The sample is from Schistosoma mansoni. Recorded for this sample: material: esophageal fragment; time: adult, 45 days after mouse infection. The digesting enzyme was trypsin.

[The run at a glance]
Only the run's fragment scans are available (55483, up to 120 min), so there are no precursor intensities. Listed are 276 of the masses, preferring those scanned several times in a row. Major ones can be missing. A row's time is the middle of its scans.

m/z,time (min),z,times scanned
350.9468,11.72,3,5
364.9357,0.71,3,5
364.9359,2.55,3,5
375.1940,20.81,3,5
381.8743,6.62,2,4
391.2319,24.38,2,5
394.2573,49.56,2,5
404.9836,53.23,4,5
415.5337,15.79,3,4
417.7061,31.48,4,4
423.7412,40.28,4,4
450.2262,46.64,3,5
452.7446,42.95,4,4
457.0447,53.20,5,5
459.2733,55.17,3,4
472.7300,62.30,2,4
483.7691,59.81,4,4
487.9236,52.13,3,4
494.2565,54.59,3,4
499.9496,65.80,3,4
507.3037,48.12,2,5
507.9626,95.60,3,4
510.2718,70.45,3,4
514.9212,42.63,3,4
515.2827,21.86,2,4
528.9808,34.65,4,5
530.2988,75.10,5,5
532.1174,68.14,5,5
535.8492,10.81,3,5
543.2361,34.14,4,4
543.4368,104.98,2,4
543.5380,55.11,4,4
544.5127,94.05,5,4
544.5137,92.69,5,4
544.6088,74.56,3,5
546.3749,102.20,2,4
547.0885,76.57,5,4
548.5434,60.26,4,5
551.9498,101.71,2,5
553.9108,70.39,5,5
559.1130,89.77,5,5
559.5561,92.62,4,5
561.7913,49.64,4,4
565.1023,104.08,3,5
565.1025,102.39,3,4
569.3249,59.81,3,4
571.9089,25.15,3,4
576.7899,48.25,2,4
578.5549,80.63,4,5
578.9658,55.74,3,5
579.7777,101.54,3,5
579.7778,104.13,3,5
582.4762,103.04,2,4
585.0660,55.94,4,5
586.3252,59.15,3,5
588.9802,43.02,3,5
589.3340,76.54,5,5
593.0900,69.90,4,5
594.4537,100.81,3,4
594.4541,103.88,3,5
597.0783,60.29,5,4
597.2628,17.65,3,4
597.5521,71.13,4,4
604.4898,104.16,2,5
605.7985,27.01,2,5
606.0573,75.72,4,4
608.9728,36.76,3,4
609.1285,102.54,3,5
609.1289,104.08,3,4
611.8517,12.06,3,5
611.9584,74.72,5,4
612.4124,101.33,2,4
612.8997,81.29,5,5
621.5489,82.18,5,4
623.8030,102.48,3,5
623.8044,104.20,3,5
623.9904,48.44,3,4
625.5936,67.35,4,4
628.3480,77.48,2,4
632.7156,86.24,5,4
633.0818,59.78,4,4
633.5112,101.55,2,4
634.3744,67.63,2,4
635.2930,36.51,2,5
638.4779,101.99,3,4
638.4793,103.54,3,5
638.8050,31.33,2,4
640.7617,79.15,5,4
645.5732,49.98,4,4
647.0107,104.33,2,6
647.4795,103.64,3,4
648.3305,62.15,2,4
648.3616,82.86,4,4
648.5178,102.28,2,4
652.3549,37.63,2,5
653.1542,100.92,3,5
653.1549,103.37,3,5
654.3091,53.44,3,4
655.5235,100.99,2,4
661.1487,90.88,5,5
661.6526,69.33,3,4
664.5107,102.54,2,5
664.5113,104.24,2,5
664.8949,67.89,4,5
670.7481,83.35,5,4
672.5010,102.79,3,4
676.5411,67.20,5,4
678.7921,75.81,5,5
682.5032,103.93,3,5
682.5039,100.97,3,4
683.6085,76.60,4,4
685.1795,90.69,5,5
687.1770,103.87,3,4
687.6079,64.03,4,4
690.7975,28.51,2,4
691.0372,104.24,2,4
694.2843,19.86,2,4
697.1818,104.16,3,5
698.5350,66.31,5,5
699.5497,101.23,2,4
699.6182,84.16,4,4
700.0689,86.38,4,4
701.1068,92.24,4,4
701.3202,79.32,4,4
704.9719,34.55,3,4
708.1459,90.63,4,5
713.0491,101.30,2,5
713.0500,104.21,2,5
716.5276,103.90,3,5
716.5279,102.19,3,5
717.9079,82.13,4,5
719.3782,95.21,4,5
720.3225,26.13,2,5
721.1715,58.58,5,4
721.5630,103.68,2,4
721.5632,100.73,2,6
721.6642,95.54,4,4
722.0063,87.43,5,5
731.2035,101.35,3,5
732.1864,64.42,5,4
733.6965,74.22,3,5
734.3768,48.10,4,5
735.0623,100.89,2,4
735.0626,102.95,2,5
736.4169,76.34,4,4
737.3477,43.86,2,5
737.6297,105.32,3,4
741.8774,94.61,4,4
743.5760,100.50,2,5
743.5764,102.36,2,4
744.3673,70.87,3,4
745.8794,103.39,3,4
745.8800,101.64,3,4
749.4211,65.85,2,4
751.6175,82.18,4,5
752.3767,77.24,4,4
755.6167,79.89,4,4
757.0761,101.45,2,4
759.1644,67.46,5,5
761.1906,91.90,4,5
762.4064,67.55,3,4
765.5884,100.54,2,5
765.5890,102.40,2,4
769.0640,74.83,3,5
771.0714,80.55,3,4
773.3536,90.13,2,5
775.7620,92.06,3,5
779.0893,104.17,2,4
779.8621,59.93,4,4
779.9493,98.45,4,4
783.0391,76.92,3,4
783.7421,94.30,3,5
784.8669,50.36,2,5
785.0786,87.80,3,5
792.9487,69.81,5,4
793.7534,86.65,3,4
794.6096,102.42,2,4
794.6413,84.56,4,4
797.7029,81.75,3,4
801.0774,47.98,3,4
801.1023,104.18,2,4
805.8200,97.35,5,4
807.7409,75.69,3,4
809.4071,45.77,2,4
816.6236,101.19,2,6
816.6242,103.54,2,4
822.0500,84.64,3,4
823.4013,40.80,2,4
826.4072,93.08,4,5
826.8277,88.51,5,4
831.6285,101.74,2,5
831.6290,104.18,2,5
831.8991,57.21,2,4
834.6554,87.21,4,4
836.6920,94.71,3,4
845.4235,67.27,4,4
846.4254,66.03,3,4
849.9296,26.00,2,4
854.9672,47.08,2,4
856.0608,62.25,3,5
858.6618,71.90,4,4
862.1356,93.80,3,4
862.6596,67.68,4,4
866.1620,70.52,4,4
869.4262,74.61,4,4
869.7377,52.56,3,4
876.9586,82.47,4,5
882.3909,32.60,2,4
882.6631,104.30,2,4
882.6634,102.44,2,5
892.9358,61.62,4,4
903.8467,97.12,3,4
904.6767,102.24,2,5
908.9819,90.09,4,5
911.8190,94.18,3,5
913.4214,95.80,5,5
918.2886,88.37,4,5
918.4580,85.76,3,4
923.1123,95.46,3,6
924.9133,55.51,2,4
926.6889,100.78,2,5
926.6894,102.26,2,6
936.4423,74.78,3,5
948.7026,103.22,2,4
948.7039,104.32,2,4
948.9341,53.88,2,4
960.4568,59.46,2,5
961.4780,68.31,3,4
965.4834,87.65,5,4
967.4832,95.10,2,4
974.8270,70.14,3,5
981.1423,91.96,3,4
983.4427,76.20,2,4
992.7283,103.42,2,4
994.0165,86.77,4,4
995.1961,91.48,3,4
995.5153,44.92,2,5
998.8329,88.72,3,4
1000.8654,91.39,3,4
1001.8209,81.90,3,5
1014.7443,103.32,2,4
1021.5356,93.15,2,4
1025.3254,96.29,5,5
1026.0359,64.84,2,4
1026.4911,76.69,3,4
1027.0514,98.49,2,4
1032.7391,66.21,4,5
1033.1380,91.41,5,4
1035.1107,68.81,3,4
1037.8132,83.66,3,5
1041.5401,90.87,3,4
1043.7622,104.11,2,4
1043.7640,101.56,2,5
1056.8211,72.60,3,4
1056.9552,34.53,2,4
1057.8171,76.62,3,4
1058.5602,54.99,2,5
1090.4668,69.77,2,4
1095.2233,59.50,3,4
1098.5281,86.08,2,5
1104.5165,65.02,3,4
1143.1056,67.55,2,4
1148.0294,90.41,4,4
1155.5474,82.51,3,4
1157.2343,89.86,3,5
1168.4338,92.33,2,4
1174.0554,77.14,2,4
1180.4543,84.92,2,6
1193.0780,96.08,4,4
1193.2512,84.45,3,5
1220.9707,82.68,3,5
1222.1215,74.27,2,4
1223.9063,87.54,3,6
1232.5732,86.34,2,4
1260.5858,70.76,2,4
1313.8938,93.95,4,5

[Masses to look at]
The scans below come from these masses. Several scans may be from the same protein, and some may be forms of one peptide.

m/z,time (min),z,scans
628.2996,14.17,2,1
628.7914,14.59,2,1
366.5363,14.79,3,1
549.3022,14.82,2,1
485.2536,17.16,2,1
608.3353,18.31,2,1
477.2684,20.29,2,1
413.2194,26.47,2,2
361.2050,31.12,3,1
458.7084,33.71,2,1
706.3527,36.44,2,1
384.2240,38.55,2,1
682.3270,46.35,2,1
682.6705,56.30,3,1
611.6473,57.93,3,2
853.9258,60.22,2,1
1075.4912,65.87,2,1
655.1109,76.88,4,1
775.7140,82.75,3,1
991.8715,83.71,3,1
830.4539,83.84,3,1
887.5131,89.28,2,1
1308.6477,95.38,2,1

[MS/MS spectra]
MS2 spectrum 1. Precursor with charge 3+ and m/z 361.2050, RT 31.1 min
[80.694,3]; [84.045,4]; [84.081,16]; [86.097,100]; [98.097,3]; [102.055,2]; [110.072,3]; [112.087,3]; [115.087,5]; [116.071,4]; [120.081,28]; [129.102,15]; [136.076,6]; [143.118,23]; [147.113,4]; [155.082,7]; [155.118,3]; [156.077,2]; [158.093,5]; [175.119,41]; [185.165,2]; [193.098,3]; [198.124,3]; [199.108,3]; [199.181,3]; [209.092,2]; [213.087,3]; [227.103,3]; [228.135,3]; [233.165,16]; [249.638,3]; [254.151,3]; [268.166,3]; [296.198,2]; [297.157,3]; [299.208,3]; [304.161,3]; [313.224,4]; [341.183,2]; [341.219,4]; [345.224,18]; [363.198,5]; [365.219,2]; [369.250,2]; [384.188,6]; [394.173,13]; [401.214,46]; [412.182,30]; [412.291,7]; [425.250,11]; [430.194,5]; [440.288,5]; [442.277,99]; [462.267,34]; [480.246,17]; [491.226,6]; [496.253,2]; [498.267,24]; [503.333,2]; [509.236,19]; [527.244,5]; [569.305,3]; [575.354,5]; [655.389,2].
Top candidate: EGKDPLPGIR
How sure: 99%
Could also be: -
Source protein: Large ribosomal subunit protein eL6 (G4VTG3)
Annotation: immonium E-18 = 84.045, immonium K-17 = 84.081, immonium L/I = 86.097, a1 = 102.055, immonium R-17 = 112.087, int PG = 155.082, y1-17 = 158.093, y1 = 175.119, int DP = 213.087, int LPG = 268.166, b3-18 = 297.157, int KDP = 341.183, y3 = 345.224, int PLPG = 365.219, b4-18 = 412.182, y4-17 = 425.250, b4 = 430.194, y4 = 442.277, b5-18 = 509.236, b5 = 527.244

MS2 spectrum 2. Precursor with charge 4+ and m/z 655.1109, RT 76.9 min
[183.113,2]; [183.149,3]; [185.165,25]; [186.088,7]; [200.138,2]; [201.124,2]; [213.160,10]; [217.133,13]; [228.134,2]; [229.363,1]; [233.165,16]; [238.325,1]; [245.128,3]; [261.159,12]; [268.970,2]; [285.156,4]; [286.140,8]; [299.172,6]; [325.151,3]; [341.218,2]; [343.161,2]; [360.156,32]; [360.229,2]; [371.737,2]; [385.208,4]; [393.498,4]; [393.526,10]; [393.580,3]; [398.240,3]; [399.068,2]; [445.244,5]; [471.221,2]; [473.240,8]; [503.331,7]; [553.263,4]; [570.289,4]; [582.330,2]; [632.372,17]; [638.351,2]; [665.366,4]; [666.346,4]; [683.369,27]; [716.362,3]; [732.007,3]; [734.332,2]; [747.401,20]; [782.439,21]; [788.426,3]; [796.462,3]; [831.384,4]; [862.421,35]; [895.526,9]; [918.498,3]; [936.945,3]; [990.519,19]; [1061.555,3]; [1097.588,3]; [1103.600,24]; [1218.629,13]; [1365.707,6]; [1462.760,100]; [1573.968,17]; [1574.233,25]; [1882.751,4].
Top candidate: VIGDLGQVLFLPFDLKDDESLRK
How sure: 99%
Could also be: -
Source protein: NADH dehydrogenase [ubiquinone] 1 alpha subcomplex subunit 9, mitochondrial (A0A3Q0KK25)
Annotation: int SL-18 = 183.113, a2 = 185.165, int GQ = 186.088, y3-17^2 = 200.138, int SL = 201.124, b2 = 213.160, int PF-28 = 217.133, int QV = 228.134, int LF-28 = 233.165, int PF = 245.128, int LF = 261.159, int GQV = 285.156, int IGD = 286.140, int LGQ = 299.172, int QVL = 341.218, int GDLG = 343.161, int PFD = 360.156, int VLF = 360.229, b4 = 385.208, int LGQV = 398.240, int LPFD = 473.240, y4 = 503.331, y5 = 632.372, b7-18 = 665.366, b7-17 = 666.346, b7 = 683.369, int PFDLKD = 716.362, y6 = 747.401, b8 = 782.439, y13^2 = 788.426, y7 = 862.421, b9 = 895.526, y15^2 = 918.498, y8 = 990.519, y9 = 1103.600, y10 = 1218.629, y11 = 1365.707, y12 = 1462.760

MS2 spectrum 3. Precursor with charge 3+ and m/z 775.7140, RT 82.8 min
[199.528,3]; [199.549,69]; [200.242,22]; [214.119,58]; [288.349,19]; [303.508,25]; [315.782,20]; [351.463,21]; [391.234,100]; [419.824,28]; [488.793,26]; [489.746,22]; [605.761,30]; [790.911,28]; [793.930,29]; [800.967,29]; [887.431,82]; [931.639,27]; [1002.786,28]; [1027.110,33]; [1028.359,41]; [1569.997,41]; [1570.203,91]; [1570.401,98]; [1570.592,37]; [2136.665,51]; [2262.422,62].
Top candidate: VNIC(cam)NVEVLDNPASFFDPFK
How sure: 60%
Could also be: none of these 40%
Source protein: Putative anti-silencing protein (G4VR92), if the peptide is right
Annotation: b2 = 214.119, y3 = 391.234, y7 = 887.431

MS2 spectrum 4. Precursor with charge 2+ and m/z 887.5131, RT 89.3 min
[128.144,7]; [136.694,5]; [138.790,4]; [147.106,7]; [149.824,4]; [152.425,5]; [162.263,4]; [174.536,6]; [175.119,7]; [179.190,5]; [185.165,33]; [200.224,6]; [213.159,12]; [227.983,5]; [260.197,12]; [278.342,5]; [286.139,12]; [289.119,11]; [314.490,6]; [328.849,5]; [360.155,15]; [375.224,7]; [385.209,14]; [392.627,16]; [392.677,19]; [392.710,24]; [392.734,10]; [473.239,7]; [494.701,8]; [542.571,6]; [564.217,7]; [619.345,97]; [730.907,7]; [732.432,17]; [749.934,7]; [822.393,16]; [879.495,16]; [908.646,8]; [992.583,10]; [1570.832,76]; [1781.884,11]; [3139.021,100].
Against scan 2, this peptide measures about 843.40 Da lighter. Shared peaks include that scan's b2 and b4. Moved by the same mass: that scan's y9 to 260.197 (y2 here), y10 to 375.224 (y3 here), y12 to 619.345 (y5 here).
Top candidate: VIGDLGQVLFLPFDLK
How sure: 99%
Could also be: -
Source protein: NADH dehydrogenase [ubiquinone] 1 alpha subcomplex subunit 9, mitochondrial (A0A3Q0KK25)
Annotation: a2 = 185.165, b2 = 213.159, y2 = 260.197, int IGD = 286.139, int PFD = 360.155, y3 = 375.224, b4 = 385.209, int LPFD = 473.239, y5 = 619.345, y6 = 732.432, y7 = 879.495, y8 = 992.583

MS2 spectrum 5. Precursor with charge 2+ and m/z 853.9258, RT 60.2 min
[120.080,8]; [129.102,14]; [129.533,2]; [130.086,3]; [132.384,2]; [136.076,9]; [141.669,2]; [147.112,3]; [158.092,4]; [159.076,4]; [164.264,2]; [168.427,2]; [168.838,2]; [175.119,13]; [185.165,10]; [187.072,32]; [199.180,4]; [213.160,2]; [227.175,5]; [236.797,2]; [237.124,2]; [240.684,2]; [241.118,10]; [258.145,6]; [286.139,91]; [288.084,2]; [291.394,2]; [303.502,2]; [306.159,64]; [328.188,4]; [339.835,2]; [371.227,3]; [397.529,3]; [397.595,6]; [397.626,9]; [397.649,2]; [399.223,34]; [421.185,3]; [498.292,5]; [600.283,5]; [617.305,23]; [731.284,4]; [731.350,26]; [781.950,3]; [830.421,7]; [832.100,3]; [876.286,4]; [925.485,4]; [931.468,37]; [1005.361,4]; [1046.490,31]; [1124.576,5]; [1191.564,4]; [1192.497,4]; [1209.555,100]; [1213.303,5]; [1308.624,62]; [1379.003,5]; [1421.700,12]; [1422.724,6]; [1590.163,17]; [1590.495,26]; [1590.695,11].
Top candidate: DAVIVYDTVNPVDMR
How sure: 99%
Could also be: -
Source protein: ER membrane protein complex subunit 2 (A0A3Q0KTC8)
Annotation: immonium Y = 136.076, y1-17 = 158.092, a2 = 159.076, y1 = 175.119, int VI-28 = 185.165, b2 = 187.072, int VI = 213.160, a3 = 258.145, b3 = 286.139, y2 = 306.159, a4 = 371.227, b4 = 399.223, y3 = 421.185, b5 = 498.292, y5-17 = 600.283, y5 = 617.305, y6 = 731.350, y7 = 830.421, y8 = 931.468, y9 = 1046.490, y10 = 1209.555, y11 = 1308.624, y12 = 1421.700

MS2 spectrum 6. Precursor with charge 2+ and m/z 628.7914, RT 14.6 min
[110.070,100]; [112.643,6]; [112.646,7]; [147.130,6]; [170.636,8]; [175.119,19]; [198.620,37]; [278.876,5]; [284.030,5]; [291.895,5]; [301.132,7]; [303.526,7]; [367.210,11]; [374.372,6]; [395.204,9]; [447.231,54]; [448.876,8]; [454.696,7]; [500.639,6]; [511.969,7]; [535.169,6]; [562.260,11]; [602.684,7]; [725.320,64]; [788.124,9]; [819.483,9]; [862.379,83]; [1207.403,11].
Top candidate: TGVHHYN(deam)GTNR
How sure: 98%
Could also be: -
Source protein: Large ribosomal subunit protein eL30 (G4VQR9)
Annotation: immonium H = 110.070, y1 = 175.119, int HY = 301.132, a4 = 367.210, b4 = 395.204, y4 = 447.231, y5 = 562.260, y6 = 725.320, y7 = 862.379

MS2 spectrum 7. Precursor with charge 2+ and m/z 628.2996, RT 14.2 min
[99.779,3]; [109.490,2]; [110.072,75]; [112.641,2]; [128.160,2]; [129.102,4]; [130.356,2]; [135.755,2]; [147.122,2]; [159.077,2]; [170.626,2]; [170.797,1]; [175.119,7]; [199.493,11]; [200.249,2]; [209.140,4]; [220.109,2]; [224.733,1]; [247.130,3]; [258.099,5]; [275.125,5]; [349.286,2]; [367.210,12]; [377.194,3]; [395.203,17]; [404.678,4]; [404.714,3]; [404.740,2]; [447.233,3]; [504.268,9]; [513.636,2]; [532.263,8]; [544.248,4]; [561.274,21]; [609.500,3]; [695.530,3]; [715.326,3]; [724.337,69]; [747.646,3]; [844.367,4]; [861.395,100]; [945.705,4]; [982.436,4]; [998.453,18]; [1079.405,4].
Relative to scan 6, this peptide measures about 0.98 Da lighter. Recurring here: scan 6's b4, y1 and y4. Moved by the same mass: that scan's y5 to 561.274, y6 to 724.337, y7 to 861.395.
Top candidate: TGVHHYNGTNR
How sure: 99%
Could also be: -
Source protein: Large ribosomal subunit protein eL30 (G4VQR9)
Annotation: immonium H = 110.072, b2 = 159.077, y1 = 175.119, int HH-28 = 247.130, int HH = 275.125, a4 = 367.210, b4-18 = 377.194, b4 = 395.203, y4 = 447.233, a5 = 504.268, b5 = 532.263, y5-17 = 544.248, y5 = 561.274, y6 = 724.337, y7-17 = 844.367, y7 = 861.395, y8 = 998.453

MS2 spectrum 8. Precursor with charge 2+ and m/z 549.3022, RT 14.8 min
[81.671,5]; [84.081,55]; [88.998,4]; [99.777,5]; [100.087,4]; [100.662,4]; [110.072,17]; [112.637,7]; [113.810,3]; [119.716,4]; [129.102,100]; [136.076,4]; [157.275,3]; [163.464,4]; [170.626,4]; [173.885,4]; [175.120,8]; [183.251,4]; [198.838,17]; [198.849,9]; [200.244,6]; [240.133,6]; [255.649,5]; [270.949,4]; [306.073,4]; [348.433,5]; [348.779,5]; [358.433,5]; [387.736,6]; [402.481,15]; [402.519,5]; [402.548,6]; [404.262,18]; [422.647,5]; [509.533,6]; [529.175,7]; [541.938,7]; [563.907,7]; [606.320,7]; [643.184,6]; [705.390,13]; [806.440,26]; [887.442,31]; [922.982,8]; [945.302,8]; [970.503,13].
Top candidate: KYTVSDTRK
How sure: 90%
Could also be: -
Source protein: Large ribosomal subunit protein eL6 (G4VTG3)
Annotation: immonium K-17 = 84.081, y1-18 = 129.102, immonium Y = 136.076, y3 = 404.262, y5 = 606.320, y6 = 705.390, y7 = 806.440

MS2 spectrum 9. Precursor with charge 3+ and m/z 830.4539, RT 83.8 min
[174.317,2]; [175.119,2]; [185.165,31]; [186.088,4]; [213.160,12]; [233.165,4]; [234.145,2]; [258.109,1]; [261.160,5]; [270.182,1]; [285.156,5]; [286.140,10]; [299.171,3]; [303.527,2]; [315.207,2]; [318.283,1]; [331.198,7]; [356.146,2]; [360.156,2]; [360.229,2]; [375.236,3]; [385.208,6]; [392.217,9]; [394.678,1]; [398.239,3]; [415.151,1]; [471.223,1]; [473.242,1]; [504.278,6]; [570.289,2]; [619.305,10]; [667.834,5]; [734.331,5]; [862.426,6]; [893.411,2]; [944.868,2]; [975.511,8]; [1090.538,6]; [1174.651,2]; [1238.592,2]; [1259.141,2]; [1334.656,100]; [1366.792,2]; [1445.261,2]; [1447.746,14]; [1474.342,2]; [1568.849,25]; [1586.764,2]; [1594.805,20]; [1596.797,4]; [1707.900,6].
Relative to scan 2, this peptide measures about 128.07 Da lighter. Shared peaks include scan 2's b2 and b4. Moved by the same mass: scan 2's y7 to 734.331 (y6 here), y8 to 862.426 (y7 here), y9 to 975.511 (y8 here), y10 to 1090.538 (y9 here), y12 to 1334.656 (y11 here).
Top candidate: VIGDLGQVLFLPFDLKDDESLR
How sure: 90%
Could also be: -
Source protein: NADH dehydrogenase [ubiquinone] 1 alpha subcomplex subunit 9, mitochondrial (A0A3Q0KK25)
Annotation: y1 = 175.119, a2 = 185.165, int GQ = 186.088, b2 = 213.160, int LF-28 = 233.165, int LF = 261.160, b3 = 270.182, int GQV = 285.156, int IGD = 286.140, int LGQ = 299.171, int PFD = 360.156, int VLF = 360.229, y3 = 375.236, b4 = 385.208, int LGQV = 398.239, int LPFD = 473.242, y4 = 504.278, y5 = 619.305, y11^2 = 667.834, y6 = 734.331, y7 = 862.426, y8 = 975.511, y9 = 1090.538, y11 = 1334.656, y12 = 1447.746, y13 = 1594.805, y14 = 1707.900

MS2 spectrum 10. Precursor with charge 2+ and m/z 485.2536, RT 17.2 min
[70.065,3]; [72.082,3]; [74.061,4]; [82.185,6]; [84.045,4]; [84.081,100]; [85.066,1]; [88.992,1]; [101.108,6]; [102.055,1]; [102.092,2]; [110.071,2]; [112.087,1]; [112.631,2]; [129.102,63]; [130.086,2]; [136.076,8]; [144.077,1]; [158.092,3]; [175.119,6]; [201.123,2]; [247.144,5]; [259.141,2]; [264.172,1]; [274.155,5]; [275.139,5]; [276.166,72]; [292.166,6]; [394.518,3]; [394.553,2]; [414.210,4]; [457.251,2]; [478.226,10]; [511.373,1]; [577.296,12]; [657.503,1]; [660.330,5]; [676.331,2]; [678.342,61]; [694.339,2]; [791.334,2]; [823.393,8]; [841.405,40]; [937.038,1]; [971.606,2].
Relative to scan 8, the neutral mass is about 128.10 Da lighter. Moved by the same mass: that scan's y3 to 276.166 (y2 here), y5 to 478.226 (y4 here), y6 to 577.296 (y5 here), y7 to 678.342 (y6 here).
Top candidate: KYTVSDTR
How sure: 99%
Could also be: -
Source protein: Large ribosomal subunit protein eL6 (G4VTG3)
Annotation: immonium V = 72.082, immonium T = 74.061, immonium K-17 = 84.081, a1 = 101.108, immonium R-17 = 112.087, immonium Y = 136.076, y1-17 = 158.092, y1 = 175.119, int TV = 201.123, y2-17 = 259.141, a2 = 264.172, b2-18 = 274.155, b2-17 = 275.139, y2 = 276.166, b2 = 292.166, y4 = 478.226, y5 = 577.296, y6-18 = 660.330, b6-18 = 676.331, y6 = 678.342, b6 = 694.339, y7-18 = 823.393, y7 = 841.405

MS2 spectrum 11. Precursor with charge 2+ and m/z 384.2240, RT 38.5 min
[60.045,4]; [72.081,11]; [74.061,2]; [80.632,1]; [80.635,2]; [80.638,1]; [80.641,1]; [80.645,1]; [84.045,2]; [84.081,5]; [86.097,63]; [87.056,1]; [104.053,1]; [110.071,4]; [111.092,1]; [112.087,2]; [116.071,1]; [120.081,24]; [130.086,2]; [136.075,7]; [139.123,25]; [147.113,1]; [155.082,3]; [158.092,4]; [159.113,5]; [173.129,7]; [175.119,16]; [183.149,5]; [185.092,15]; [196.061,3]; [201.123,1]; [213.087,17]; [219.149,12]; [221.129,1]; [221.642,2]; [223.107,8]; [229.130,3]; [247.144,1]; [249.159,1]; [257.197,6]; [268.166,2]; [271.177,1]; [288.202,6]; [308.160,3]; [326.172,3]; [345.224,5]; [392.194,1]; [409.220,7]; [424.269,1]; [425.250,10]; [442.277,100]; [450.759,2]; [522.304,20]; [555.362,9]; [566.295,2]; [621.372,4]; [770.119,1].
Relative to scan 1, this peptide measures about 314.16 Da lighter. Shared peaks include that scan's y1, y3 and y4. Shifted by that mass: scan 1's b5 to 213.087 (b2 here).
Top candidate: DPLPGIR
How sure: 99%
Could also be: -
Source protein: Large ribosomal subunit protein eL6 (G4VTG3)
Annotation: immonium L/I = 86.097, immonium R-17 = 112.087, int PG = 155.082, y1-17 = 158.092, y1 = 175.119, a2 = 185.092, b2 = 213.087, y4^2 = 221.642, int LPG = 268.166, y2-17 = 271.177, y2 = 288.202, b3-18 = 308.160, b3 = 326.172, y3 = 345.224, y4-18 = 424.269, y4-17 = 425.250, y4 = 442.277, y5 = 555.362

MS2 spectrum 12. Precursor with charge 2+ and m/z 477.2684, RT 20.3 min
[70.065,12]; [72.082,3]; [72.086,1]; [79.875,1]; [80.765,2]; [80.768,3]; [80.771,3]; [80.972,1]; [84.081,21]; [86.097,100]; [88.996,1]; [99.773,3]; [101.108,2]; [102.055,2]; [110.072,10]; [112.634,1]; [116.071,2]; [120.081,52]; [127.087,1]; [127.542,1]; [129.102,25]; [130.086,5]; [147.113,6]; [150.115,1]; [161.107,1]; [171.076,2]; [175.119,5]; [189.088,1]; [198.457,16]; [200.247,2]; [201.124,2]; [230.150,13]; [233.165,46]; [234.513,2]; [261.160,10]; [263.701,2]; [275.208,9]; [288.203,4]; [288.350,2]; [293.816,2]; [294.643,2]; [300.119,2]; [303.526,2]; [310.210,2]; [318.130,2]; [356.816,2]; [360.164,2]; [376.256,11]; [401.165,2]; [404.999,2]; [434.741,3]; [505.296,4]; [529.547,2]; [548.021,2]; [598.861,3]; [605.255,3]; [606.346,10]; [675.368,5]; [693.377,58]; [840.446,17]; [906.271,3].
Top candidate: LFSTETKK
How sure: 99%
Could also be: -
Source protein: Large ribosomal subunit protein eL6 (G4VTG3)
Annotation: immonium K-17 = 84.081, immonium L/I = 86.097, immonium K = 101.108, immonium E = 102.055, immonium F = 120.081, y1-18 = 129.102, y1-17 = 130.086, y1 = 147.113, int ST-18 = 171.076, int ST = 189.088, int TK = 230.150, a2 = 233.165, b2 = 261.160, y2 = 275.208, int STE-18 = 300.119, int STE = 318.130, y3 = 376.256, y4 = 505.296, y5 = 606.346, y6-18 = 675.368, y6 = 693.377, y7 = 840.446

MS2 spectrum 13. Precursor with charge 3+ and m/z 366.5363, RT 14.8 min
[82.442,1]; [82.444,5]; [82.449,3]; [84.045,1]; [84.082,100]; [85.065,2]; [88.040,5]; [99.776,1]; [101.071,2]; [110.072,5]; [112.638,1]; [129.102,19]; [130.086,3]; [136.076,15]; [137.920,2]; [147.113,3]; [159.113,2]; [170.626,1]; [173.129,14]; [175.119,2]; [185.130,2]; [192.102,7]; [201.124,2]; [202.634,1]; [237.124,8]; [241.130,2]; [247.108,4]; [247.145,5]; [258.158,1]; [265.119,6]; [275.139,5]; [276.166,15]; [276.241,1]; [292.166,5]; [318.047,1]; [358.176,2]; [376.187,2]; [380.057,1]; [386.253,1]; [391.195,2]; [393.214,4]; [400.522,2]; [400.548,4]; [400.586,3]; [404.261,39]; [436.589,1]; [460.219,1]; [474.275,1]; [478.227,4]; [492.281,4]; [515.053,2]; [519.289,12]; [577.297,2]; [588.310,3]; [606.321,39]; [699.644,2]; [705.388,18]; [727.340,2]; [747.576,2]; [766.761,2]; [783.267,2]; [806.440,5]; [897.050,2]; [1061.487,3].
Same neutral mass as scan 8, at another charge and at about the same time. Recurring here: scan 8's y3, y5, y6 and y7.
Top candidate: KYTVSDTRK
How sure: 99%
Could also be: -
Source protein: Large ribosomal subunit protein eL6 (G4VTG3)
Annotation: immonium K-17 = 84.082, immonium D = 88.040, y1-18 = 129.102, y1-17 = 130.086, immonium Y = 136.076, y1 = 147.113, y3^2 = 202.634, b2-17 = 275.139, b2 = 292.166, b3-17 = 376.187, y3-18 = 386.253, b3 = 393.214, y3 = 404.261, b4-18 = 474.275, b4 = 492.281, y4 = 519.289, y5-18 = 588.310, y5 = 606.321, y6 = 705.388, y7 = 806.440

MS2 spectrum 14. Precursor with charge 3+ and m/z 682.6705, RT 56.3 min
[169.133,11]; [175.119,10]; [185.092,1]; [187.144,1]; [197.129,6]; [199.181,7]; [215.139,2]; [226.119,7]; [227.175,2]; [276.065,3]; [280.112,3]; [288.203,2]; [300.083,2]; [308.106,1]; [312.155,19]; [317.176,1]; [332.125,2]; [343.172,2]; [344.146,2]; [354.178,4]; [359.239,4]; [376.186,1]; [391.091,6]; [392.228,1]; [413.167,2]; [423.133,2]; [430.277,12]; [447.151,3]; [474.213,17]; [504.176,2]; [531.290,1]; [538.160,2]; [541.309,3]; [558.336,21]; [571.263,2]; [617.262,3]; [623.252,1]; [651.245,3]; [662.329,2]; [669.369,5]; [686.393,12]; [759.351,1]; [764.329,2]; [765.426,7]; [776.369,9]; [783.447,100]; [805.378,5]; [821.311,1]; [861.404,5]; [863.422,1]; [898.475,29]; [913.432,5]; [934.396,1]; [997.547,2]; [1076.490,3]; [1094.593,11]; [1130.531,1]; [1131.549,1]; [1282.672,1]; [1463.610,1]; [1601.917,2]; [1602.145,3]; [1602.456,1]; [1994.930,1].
Top candidate: ILDDC(cam)FSTPVDPQQAAIR
How sure: 99%
Could also be: -
Source protein: RNA-directed DNA polymerase (Q6IFU0)
Annotation: int PV-28 = 169.133, y1 = 175.119, int PV = 197.129, a2 = 199.181, int PQ = 226.119, b2 = 227.175, int DC(cam) = 276.065, int C(cam)F-28 = 280.112, y2 = 288.203, int C(cam)F = 308.106, int PVD = 312.155, int LDD = 344.146, int PQQ = 354.178, y3 = 359.239, int DDC(cam) = 391.091, y7^2 = 392.228, int DC(cam)F = 423.133, y4 = 430.277, int LDDC(cam) = 504.176, int DDC(cam)F = 538.160, y5-17 = 541.309, y5 = 558.336, b5 = 617.262, y6-17 = 669.369, y6 = 686.393, b6 = 764.329, y7 = 783.447, y8 = 898.475, b8-18 = 934.396, y9 = 997.547, y10 = 1094.593, y12 = 1282.672
Another precursor seems to contribute: RGEMPPHIFSISDNAYHNMLQDR/4 at m/z 682.82, with b3 = 343.172, b4 = 474.213, y4 = 531.290, b5 = 571.263, y5 = 662.329, y6 = 776.369, b7 = 805.378, y7 = 913.432, y8 = 1076.490

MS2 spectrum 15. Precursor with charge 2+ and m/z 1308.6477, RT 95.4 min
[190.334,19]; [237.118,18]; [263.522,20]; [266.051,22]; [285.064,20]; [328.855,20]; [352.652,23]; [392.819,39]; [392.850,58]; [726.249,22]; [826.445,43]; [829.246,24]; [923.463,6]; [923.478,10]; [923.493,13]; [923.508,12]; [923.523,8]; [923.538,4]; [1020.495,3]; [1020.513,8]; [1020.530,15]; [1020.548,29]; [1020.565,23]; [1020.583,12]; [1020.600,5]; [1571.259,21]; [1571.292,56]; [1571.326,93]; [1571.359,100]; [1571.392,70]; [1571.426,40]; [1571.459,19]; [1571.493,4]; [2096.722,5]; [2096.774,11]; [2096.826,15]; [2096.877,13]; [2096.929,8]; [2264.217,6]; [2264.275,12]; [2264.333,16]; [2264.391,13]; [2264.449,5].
Top candidate: QLFYWDALGEFPEPPPPPIQFQ
How sure: 60%
Could also be: none of these 40%
Source protein: NADH dehydrogenase [ubiquinone] 1 alpha subcomplex subunit 9, mitochondrial (A0A3Q0KK25), if the peptide is right
Annotation: y7 = 826.445, y8 = 923.493, b8-17 = 1020.495, y9 = 1020.548

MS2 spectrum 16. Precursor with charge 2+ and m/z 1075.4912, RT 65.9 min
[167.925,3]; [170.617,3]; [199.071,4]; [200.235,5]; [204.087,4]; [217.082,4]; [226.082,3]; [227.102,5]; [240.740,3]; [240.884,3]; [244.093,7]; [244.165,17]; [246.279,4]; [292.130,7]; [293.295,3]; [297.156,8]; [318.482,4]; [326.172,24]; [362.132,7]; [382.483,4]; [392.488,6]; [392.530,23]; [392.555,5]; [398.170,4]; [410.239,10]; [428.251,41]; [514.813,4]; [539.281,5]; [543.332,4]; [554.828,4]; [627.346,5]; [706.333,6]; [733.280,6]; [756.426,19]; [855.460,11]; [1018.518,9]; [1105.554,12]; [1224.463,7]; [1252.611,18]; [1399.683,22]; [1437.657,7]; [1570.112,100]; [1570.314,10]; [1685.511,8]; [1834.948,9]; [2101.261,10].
Top candidate: ESYQNEFFSYIDAQPSPK
How sure: 99%
Could also be: -
Source protein: Vacuolar protein sorting-associated protein 33A (A0A5K4FAI0)
Annotation: b2-18 = 199.071, b2 = 217.082, y2 = 244.165, int AQP = 297.156, b3-18 = 362.132, int FSY = 398.170, y4-18 = 410.239, y4 = 428.251, y5-17 = 539.281, y6 = 627.346, b6-18 = 733.280, y8 = 855.460, y9 = 1018.518, y10 = 1105.554, y11 = 1252.611, y12 = 1399.683

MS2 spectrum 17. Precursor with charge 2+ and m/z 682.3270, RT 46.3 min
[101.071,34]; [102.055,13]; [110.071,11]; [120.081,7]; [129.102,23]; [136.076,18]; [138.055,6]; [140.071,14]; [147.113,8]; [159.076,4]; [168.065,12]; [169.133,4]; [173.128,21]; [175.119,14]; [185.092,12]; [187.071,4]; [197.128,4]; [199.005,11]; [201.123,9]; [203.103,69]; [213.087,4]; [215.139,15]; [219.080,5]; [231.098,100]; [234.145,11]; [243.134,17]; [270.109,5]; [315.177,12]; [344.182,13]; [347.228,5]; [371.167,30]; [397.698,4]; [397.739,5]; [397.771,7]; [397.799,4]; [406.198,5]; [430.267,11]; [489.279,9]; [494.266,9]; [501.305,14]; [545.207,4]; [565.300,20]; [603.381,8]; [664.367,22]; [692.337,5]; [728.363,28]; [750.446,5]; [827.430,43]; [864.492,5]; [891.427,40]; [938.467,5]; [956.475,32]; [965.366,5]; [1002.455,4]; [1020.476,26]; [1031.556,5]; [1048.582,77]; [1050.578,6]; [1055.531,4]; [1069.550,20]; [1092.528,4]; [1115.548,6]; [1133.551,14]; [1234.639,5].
Top candidate: TEIEYYAM(ox)LSK
How sure: 99%
Could also be: -
Source protein: Large ribosomal subunit protein eL30 (G4VQR9)
Annotation: immonium E = 102.055, y1-18 = 129.102, immonium Y = 136.076, y1 = 147.113, a2 = 203.103, b2-18 = 213.087, b2 = 231.098, y2 = 234.145, b3 = 344.182, y3 = 347.228, int IEY = 406.198, y4-64 = 430.267, y4 = 494.266, y5-64 = 501.305, int YYAM(ox) = 545.207, y5 = 565.300, y6-64 = 664.367, y6 = 728.363, y7-64 = 827.430, y7 = 891.427, y8-64 = 956.475, y8-18 = 1002.455, y8 = 1020.476, y9-64 = 1069.550, y9-18 = 1115.548, y9 = 1133.551

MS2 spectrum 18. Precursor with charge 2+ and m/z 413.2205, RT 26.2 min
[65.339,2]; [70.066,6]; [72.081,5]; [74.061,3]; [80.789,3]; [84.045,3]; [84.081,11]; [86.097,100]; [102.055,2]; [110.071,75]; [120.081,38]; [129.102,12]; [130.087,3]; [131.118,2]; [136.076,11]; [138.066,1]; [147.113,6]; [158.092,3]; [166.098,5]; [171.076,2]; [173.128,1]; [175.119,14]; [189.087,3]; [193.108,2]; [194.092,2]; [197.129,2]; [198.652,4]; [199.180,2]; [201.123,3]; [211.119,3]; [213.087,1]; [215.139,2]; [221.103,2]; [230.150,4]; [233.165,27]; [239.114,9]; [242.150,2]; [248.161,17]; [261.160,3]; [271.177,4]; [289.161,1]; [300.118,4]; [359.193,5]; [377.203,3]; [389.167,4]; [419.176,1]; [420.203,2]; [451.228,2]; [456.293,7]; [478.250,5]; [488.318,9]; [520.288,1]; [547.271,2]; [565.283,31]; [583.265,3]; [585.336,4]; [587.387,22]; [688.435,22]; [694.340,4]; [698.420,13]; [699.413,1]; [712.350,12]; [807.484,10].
Relative to scan 12, the neutral mass is about 128.10 Da lighter. The peaks in common include scan 12's b2 and y1. Shifted by that mass: scan 12's y3 to 248.161 (y2 here), y4 to 377.203 (y3 here), y5 to 478.250 (y4 here), y6 to 565.283 (y5 here), y7 to 712.350 (y6 here).
Top candidate: LFSTETK
How sure: 99%
Could also be: -
Source protein: Large ribosomal subunit protein eL6 (G4VTG3)
Annotation: immonium T = 74.061, immonium E-18 = 84.045, immonium K-17 = 84.081, immonium L/I = 86.097, immonium E = 102.055, immonium F = 120.081, y1-18 = 129.102, y1-17 = 130.087, y1 = 147.113, int ST-18 = 171.076, int ST = 189.087, y2-18 = 230.150, a2 = 233.165, y2 = 248.161, b2 = 261.160, y3-18 = 359.193, y3 = 377.203, int STET = 419.176, y4 = 478.250, y5-18 = 547.271, y5 = 565.283, y6-18 = 694.340, y6 = 712.350

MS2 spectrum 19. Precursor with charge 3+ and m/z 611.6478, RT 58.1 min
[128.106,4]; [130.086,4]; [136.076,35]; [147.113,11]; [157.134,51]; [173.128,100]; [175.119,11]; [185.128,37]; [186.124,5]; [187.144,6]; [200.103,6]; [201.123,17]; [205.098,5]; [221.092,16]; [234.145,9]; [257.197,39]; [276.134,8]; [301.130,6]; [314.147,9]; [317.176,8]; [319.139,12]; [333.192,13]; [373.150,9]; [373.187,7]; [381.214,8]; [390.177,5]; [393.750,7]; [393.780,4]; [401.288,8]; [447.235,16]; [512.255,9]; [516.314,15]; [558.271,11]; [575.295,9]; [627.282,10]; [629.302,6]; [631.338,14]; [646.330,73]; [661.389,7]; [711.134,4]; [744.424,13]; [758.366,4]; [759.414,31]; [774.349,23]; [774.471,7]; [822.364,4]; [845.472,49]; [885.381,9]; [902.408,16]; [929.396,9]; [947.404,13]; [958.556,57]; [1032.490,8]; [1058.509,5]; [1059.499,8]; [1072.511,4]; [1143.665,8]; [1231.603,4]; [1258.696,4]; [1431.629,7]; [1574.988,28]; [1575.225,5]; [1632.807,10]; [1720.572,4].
Top candidate: AIVNGFAADNTLAQNWK
How sure: 99%
Could also be: -
Source protein: RNA-directed DNA polymerase (Q6IFU0)
Annotation: y1-17 = 130.086, y1 = 147.113, a2 = 157.134, b2 = 185.128, int GFA = 276.134, int AQN = 314.147, int NGF = 319.139, y2 = 333.192, b4-17 = 381.214, int NGFA = 390.177, y3 = 447.235, y4-17 = 558.271, y4 = 575.295, y5-17 = 629.302, y5 = 646.330, y6 = 759.414, y9-17 = 1072.511, y11 = 1231.603
Another precursor seems to contribute: SIDSDGDGKLTLDDLIR/3 at m/z 611.65, with y1 = 175.119, b2 = 201.123, y3 = 401.288, y4 = 516.314, y5 = 631.338, y6 = 744.424, y7 = 845.472, y8 = 958.556, y11 = 1258.696, y15 = 1632.807

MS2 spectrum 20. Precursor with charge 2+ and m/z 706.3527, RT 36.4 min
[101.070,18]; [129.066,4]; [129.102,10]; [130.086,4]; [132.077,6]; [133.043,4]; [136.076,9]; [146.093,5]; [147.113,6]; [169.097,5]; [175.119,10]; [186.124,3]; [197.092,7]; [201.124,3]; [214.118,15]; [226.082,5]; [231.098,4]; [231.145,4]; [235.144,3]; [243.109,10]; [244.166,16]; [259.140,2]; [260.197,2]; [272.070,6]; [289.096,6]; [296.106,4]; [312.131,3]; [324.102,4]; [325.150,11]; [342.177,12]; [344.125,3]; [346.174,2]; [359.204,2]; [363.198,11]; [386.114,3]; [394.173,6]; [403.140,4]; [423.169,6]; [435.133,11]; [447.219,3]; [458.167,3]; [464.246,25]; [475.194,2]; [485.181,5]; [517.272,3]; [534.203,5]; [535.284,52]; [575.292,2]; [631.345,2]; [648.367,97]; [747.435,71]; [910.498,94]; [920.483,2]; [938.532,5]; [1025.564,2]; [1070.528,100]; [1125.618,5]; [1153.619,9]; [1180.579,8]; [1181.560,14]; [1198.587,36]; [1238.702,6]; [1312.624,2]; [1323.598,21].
Top candidate: VNQC(cam)YVLATSTR
How sure: 99%
Could also be: -
Source protein: Large ribosomal subunit protein eL6 (G4VTG3)
Annotation: immonium Q = 101.070, immonium C(cam) = 133.043, immonium Y = 136.076, y1 = 175.119, a2 = 186.124, b2-17 = 197.092, b2 = 214.118, int NQ = 243.109, y2-17 = 259.140, int QC(cam) = 289.096, int C(cam)Y-28 = 296.106, int C(cam)Y = 324.102, b3-17 = 325.150, b3 = 342.177, y3-17 = 346.174, y3 = 363.198, int NQC(cam) = 403.140, int C(cam)YV = 423.169, y4-17 = 447.219, y4 = 464.246, b4-17 = 485.181, y5-18 = 517.272, y5 = 535.284, y6-17 = 631.345, y6 = 648.367, y7 = 747.435, y8 = 910.498, y9 = 1070.528, y10-18 = 1180.579, y10-17 = 1181.560, y10 = 1198.587, y11 = 1312.624

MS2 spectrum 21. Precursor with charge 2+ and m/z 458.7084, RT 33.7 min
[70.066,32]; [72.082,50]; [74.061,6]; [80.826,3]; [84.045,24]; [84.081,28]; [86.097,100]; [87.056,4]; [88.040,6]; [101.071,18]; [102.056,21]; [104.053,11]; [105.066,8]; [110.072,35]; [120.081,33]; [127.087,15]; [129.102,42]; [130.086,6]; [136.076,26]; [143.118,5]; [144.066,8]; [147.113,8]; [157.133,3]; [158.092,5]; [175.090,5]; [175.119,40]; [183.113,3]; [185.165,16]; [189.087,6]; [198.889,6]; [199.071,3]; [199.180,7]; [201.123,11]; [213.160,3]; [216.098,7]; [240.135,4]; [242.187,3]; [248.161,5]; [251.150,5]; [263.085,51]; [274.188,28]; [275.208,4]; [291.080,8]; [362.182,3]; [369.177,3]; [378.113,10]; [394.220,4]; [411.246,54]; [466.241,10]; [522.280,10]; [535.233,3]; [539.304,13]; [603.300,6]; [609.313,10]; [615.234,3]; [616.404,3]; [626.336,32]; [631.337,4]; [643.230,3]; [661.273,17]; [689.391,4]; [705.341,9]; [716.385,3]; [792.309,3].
Top candidate: C(pyrocam)FSQHVR
How sure: 75%
Could also be: none of these 25%
Source protein: Large ribosomal subunit protein eL6 (G4VTG3), if the peptide is right
Annotation: immonium V = 72.082, immonium Q-17 = 84.045, immonium Q = 101.071, immonium H = 110.072, immonium F = 120.081, y1-17 = 158.092, y1 = 175.119, int SQ = 216.098, a2 = 263.085, y2 = 274.188, b2 = 291.080, b3 = 378.113, y3-17 = 394.220, y3 = 411.246, y4-17 = 522.280, y4 = 539.304, y5-17 = 609.313, a5 = 615.234, y5 = 626.336, b5 = 643.230

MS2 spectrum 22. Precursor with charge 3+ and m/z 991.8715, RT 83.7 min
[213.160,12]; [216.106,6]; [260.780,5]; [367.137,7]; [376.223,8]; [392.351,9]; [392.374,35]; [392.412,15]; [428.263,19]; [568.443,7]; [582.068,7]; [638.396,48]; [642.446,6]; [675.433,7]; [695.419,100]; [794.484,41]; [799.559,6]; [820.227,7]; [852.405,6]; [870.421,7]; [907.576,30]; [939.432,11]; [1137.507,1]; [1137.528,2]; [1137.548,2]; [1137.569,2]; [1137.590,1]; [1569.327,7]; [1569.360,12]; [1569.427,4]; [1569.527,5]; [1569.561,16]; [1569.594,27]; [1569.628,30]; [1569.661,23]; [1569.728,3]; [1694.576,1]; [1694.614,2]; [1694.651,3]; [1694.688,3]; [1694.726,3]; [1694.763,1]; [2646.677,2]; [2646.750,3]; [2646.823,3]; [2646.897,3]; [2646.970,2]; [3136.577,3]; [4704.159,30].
Top candidate: LVYVSSAYNPSLDQTLDSILVGPIPVGR
How sure: 90%
Could also be: -
Source protein: Putative anti-silencing protein (G4VR92)
Annotation: b2 = 213.160, b3 = 376.223, y4 = 428.263, y6 = 638.396, y7 = 695.419, y8 = 794.484, y9 = 907.576

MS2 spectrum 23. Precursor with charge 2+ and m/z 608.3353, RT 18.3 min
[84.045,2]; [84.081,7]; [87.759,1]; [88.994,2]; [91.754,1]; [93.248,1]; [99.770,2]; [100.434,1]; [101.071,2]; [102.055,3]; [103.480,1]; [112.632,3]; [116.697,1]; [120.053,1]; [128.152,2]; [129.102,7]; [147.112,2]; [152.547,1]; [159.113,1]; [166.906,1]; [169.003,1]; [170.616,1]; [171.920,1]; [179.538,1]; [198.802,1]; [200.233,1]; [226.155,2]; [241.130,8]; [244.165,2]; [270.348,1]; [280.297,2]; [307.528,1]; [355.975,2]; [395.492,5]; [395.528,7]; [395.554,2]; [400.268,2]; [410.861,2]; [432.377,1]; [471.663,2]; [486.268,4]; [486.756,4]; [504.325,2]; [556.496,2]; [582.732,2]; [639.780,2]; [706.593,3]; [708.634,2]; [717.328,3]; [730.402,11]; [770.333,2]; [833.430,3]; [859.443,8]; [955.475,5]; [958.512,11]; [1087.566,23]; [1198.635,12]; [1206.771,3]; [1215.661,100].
Top candidate: TRVEC(cam)AVRPK
How sure: 99%
Could also be: -
Source protein: Large ribosomal subunit protein eL6 (G4VTG3)
Annotation: immonium E-18 = 84.045, immonium K-17 = 84.081, immonium E = 102.055, y1-18 = 129.102, y1 = 147.112, y2-18 = 226.155, b2-17 = 241.130, y2 = 244.165, y3 = 400.268, b4 = 486.268, b8^2 = 486.756, b6 = 717.328, y6 = 730.402, y7 = 859.443, b8-17 = 955.475, y8 = 958.512, parent = 1215.661

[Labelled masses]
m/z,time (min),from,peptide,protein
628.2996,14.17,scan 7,TGVHHYNGTNR,Large ribosomal subunit protein eL30 (G4VQR9)
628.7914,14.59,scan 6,TGVHHYN(deam)GTNR,Large ribosomal subunit protein eL30 (G4VQR9)
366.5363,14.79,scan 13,KYTVSDTRK,Large ribosomal subunit protein eL6 (G4VTG3)
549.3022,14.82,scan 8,KYTVSDTRK,Large ribosomal subunit protein eL6 (G4VTG3)
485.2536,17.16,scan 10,KYTVSDTR,Large ribosomal subunit protein eL6 (G4VTG3)
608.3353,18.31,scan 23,TRVEC(cam)AVRPK,Large ribosomal subunit protein eL6 (G4VTG3)
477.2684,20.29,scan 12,LFSTETKK,Large ribosomal subunit protein eL6 (G4VTG3)
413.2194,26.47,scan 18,LFSTETK,Large ribosomal subunit protein eL6 (G4VTG3)
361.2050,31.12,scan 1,EGKDPLPGIR,Large ribosomal subunit protein eL6 (G4VTG3)
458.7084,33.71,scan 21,C(pyrocam)FSQHVR (uncertain),"Large ribosomal subunit protein eL6 (G4VTG3), if the peptide is right"
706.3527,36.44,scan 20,VNQC(cam)YVLATSTR,Large ribosomal subunit protein eL6 (G4VTG3)
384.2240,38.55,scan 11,DPLPGIR,Large ribosomal subunit protein eL6 (G4VTG3)
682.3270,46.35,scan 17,TEIEYYAM(ox)LSK,Large ribosomal subunit protein eL30 (G4VQR9)
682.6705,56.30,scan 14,ILDDC(cam)FSTPVDPQQAAIR,RNA-directed DNA polymerase (Q6IFU0)
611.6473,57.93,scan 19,AIVNGFAADNTLAQNWK,RNA-directed DNA polymerase (Q6IFU0)
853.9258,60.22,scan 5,DAVIVYDTVNPVDMR,ER membrane protein complex subunit 2 (A0A3Q0KTC8)
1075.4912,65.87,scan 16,ESYQNEFFSYIDAQPSPK,Vacuolar protein sorting-associated protein 33A (A0A5K4FAI0)
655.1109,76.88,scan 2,VIGDLGQVLFLPFDLKDDESLRK,"NADH dehydrogenase [ubiquinone] 1 alpha subcomplex subunit 9, mitochondrial (A0A3Q0KK25)"
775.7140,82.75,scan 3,VNIC(cam)NVEVLDNPASFFDPFK (uncertain),"Putative anti-silencing protein (G4VR92), if the peptide is right"
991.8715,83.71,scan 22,LVYVSSAYNPSLDQTLDSILVGPIPVGR,Putative anti-silencing protein (G4VR92)
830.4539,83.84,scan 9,VIGDLGQVLFLPFDLKDDESLR,"NADH dehydrogenase [ubiquinone] 1 alpha subcomplex subunit 9, mitochondrial (A0A3Q0KK25)"
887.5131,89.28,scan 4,VIGDLGQVLFLPFDLK,"NADH dehydrogenase [ubiquinone] 1 alpha subcomplex subunit 9, mitochondrial (A0A3Q0KK25)"
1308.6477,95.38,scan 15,QLFYWDALGEFPEPPPPPIQFQ (uncertain),"NADH dehydrogenase [ubiquinone] 1 alpha subcomplex subunit 9, mitochondrial (A0A3Q0KK25), if the peptide is right"

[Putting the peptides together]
- Scans 1, 8, 10, 11, 12, 13, 18, 20 and 23: 8 peptides of Large ribosomal subunit protein eL6 (G4VTG3). These scans cover residues 2-11, 35-44, 136-147 and 179-194 of its 238 residues. Scan 21 may belong here too.
- Scans 2, 4 and 9: 3 peptides of NADH dehydrogenase [ubiquinone] 1 alpha subcomplex subunit 9, mitochondrial (A0A3Q0KK25). These scans cover residues 95-117 of its 393 residues. Scan 15 may belong here too.
- Scans 6, 7 and 17: 2 peptides of Large ribosomal subunit protein eL30 (G4VQR9). These scans cover residues 64-85 of its 121 residues.
- Scans 14 and 19: 2 peptides of RNA-directed DNA polymerase (Q6IFU0). These scans cover residues 75-109 of its 1382 residues.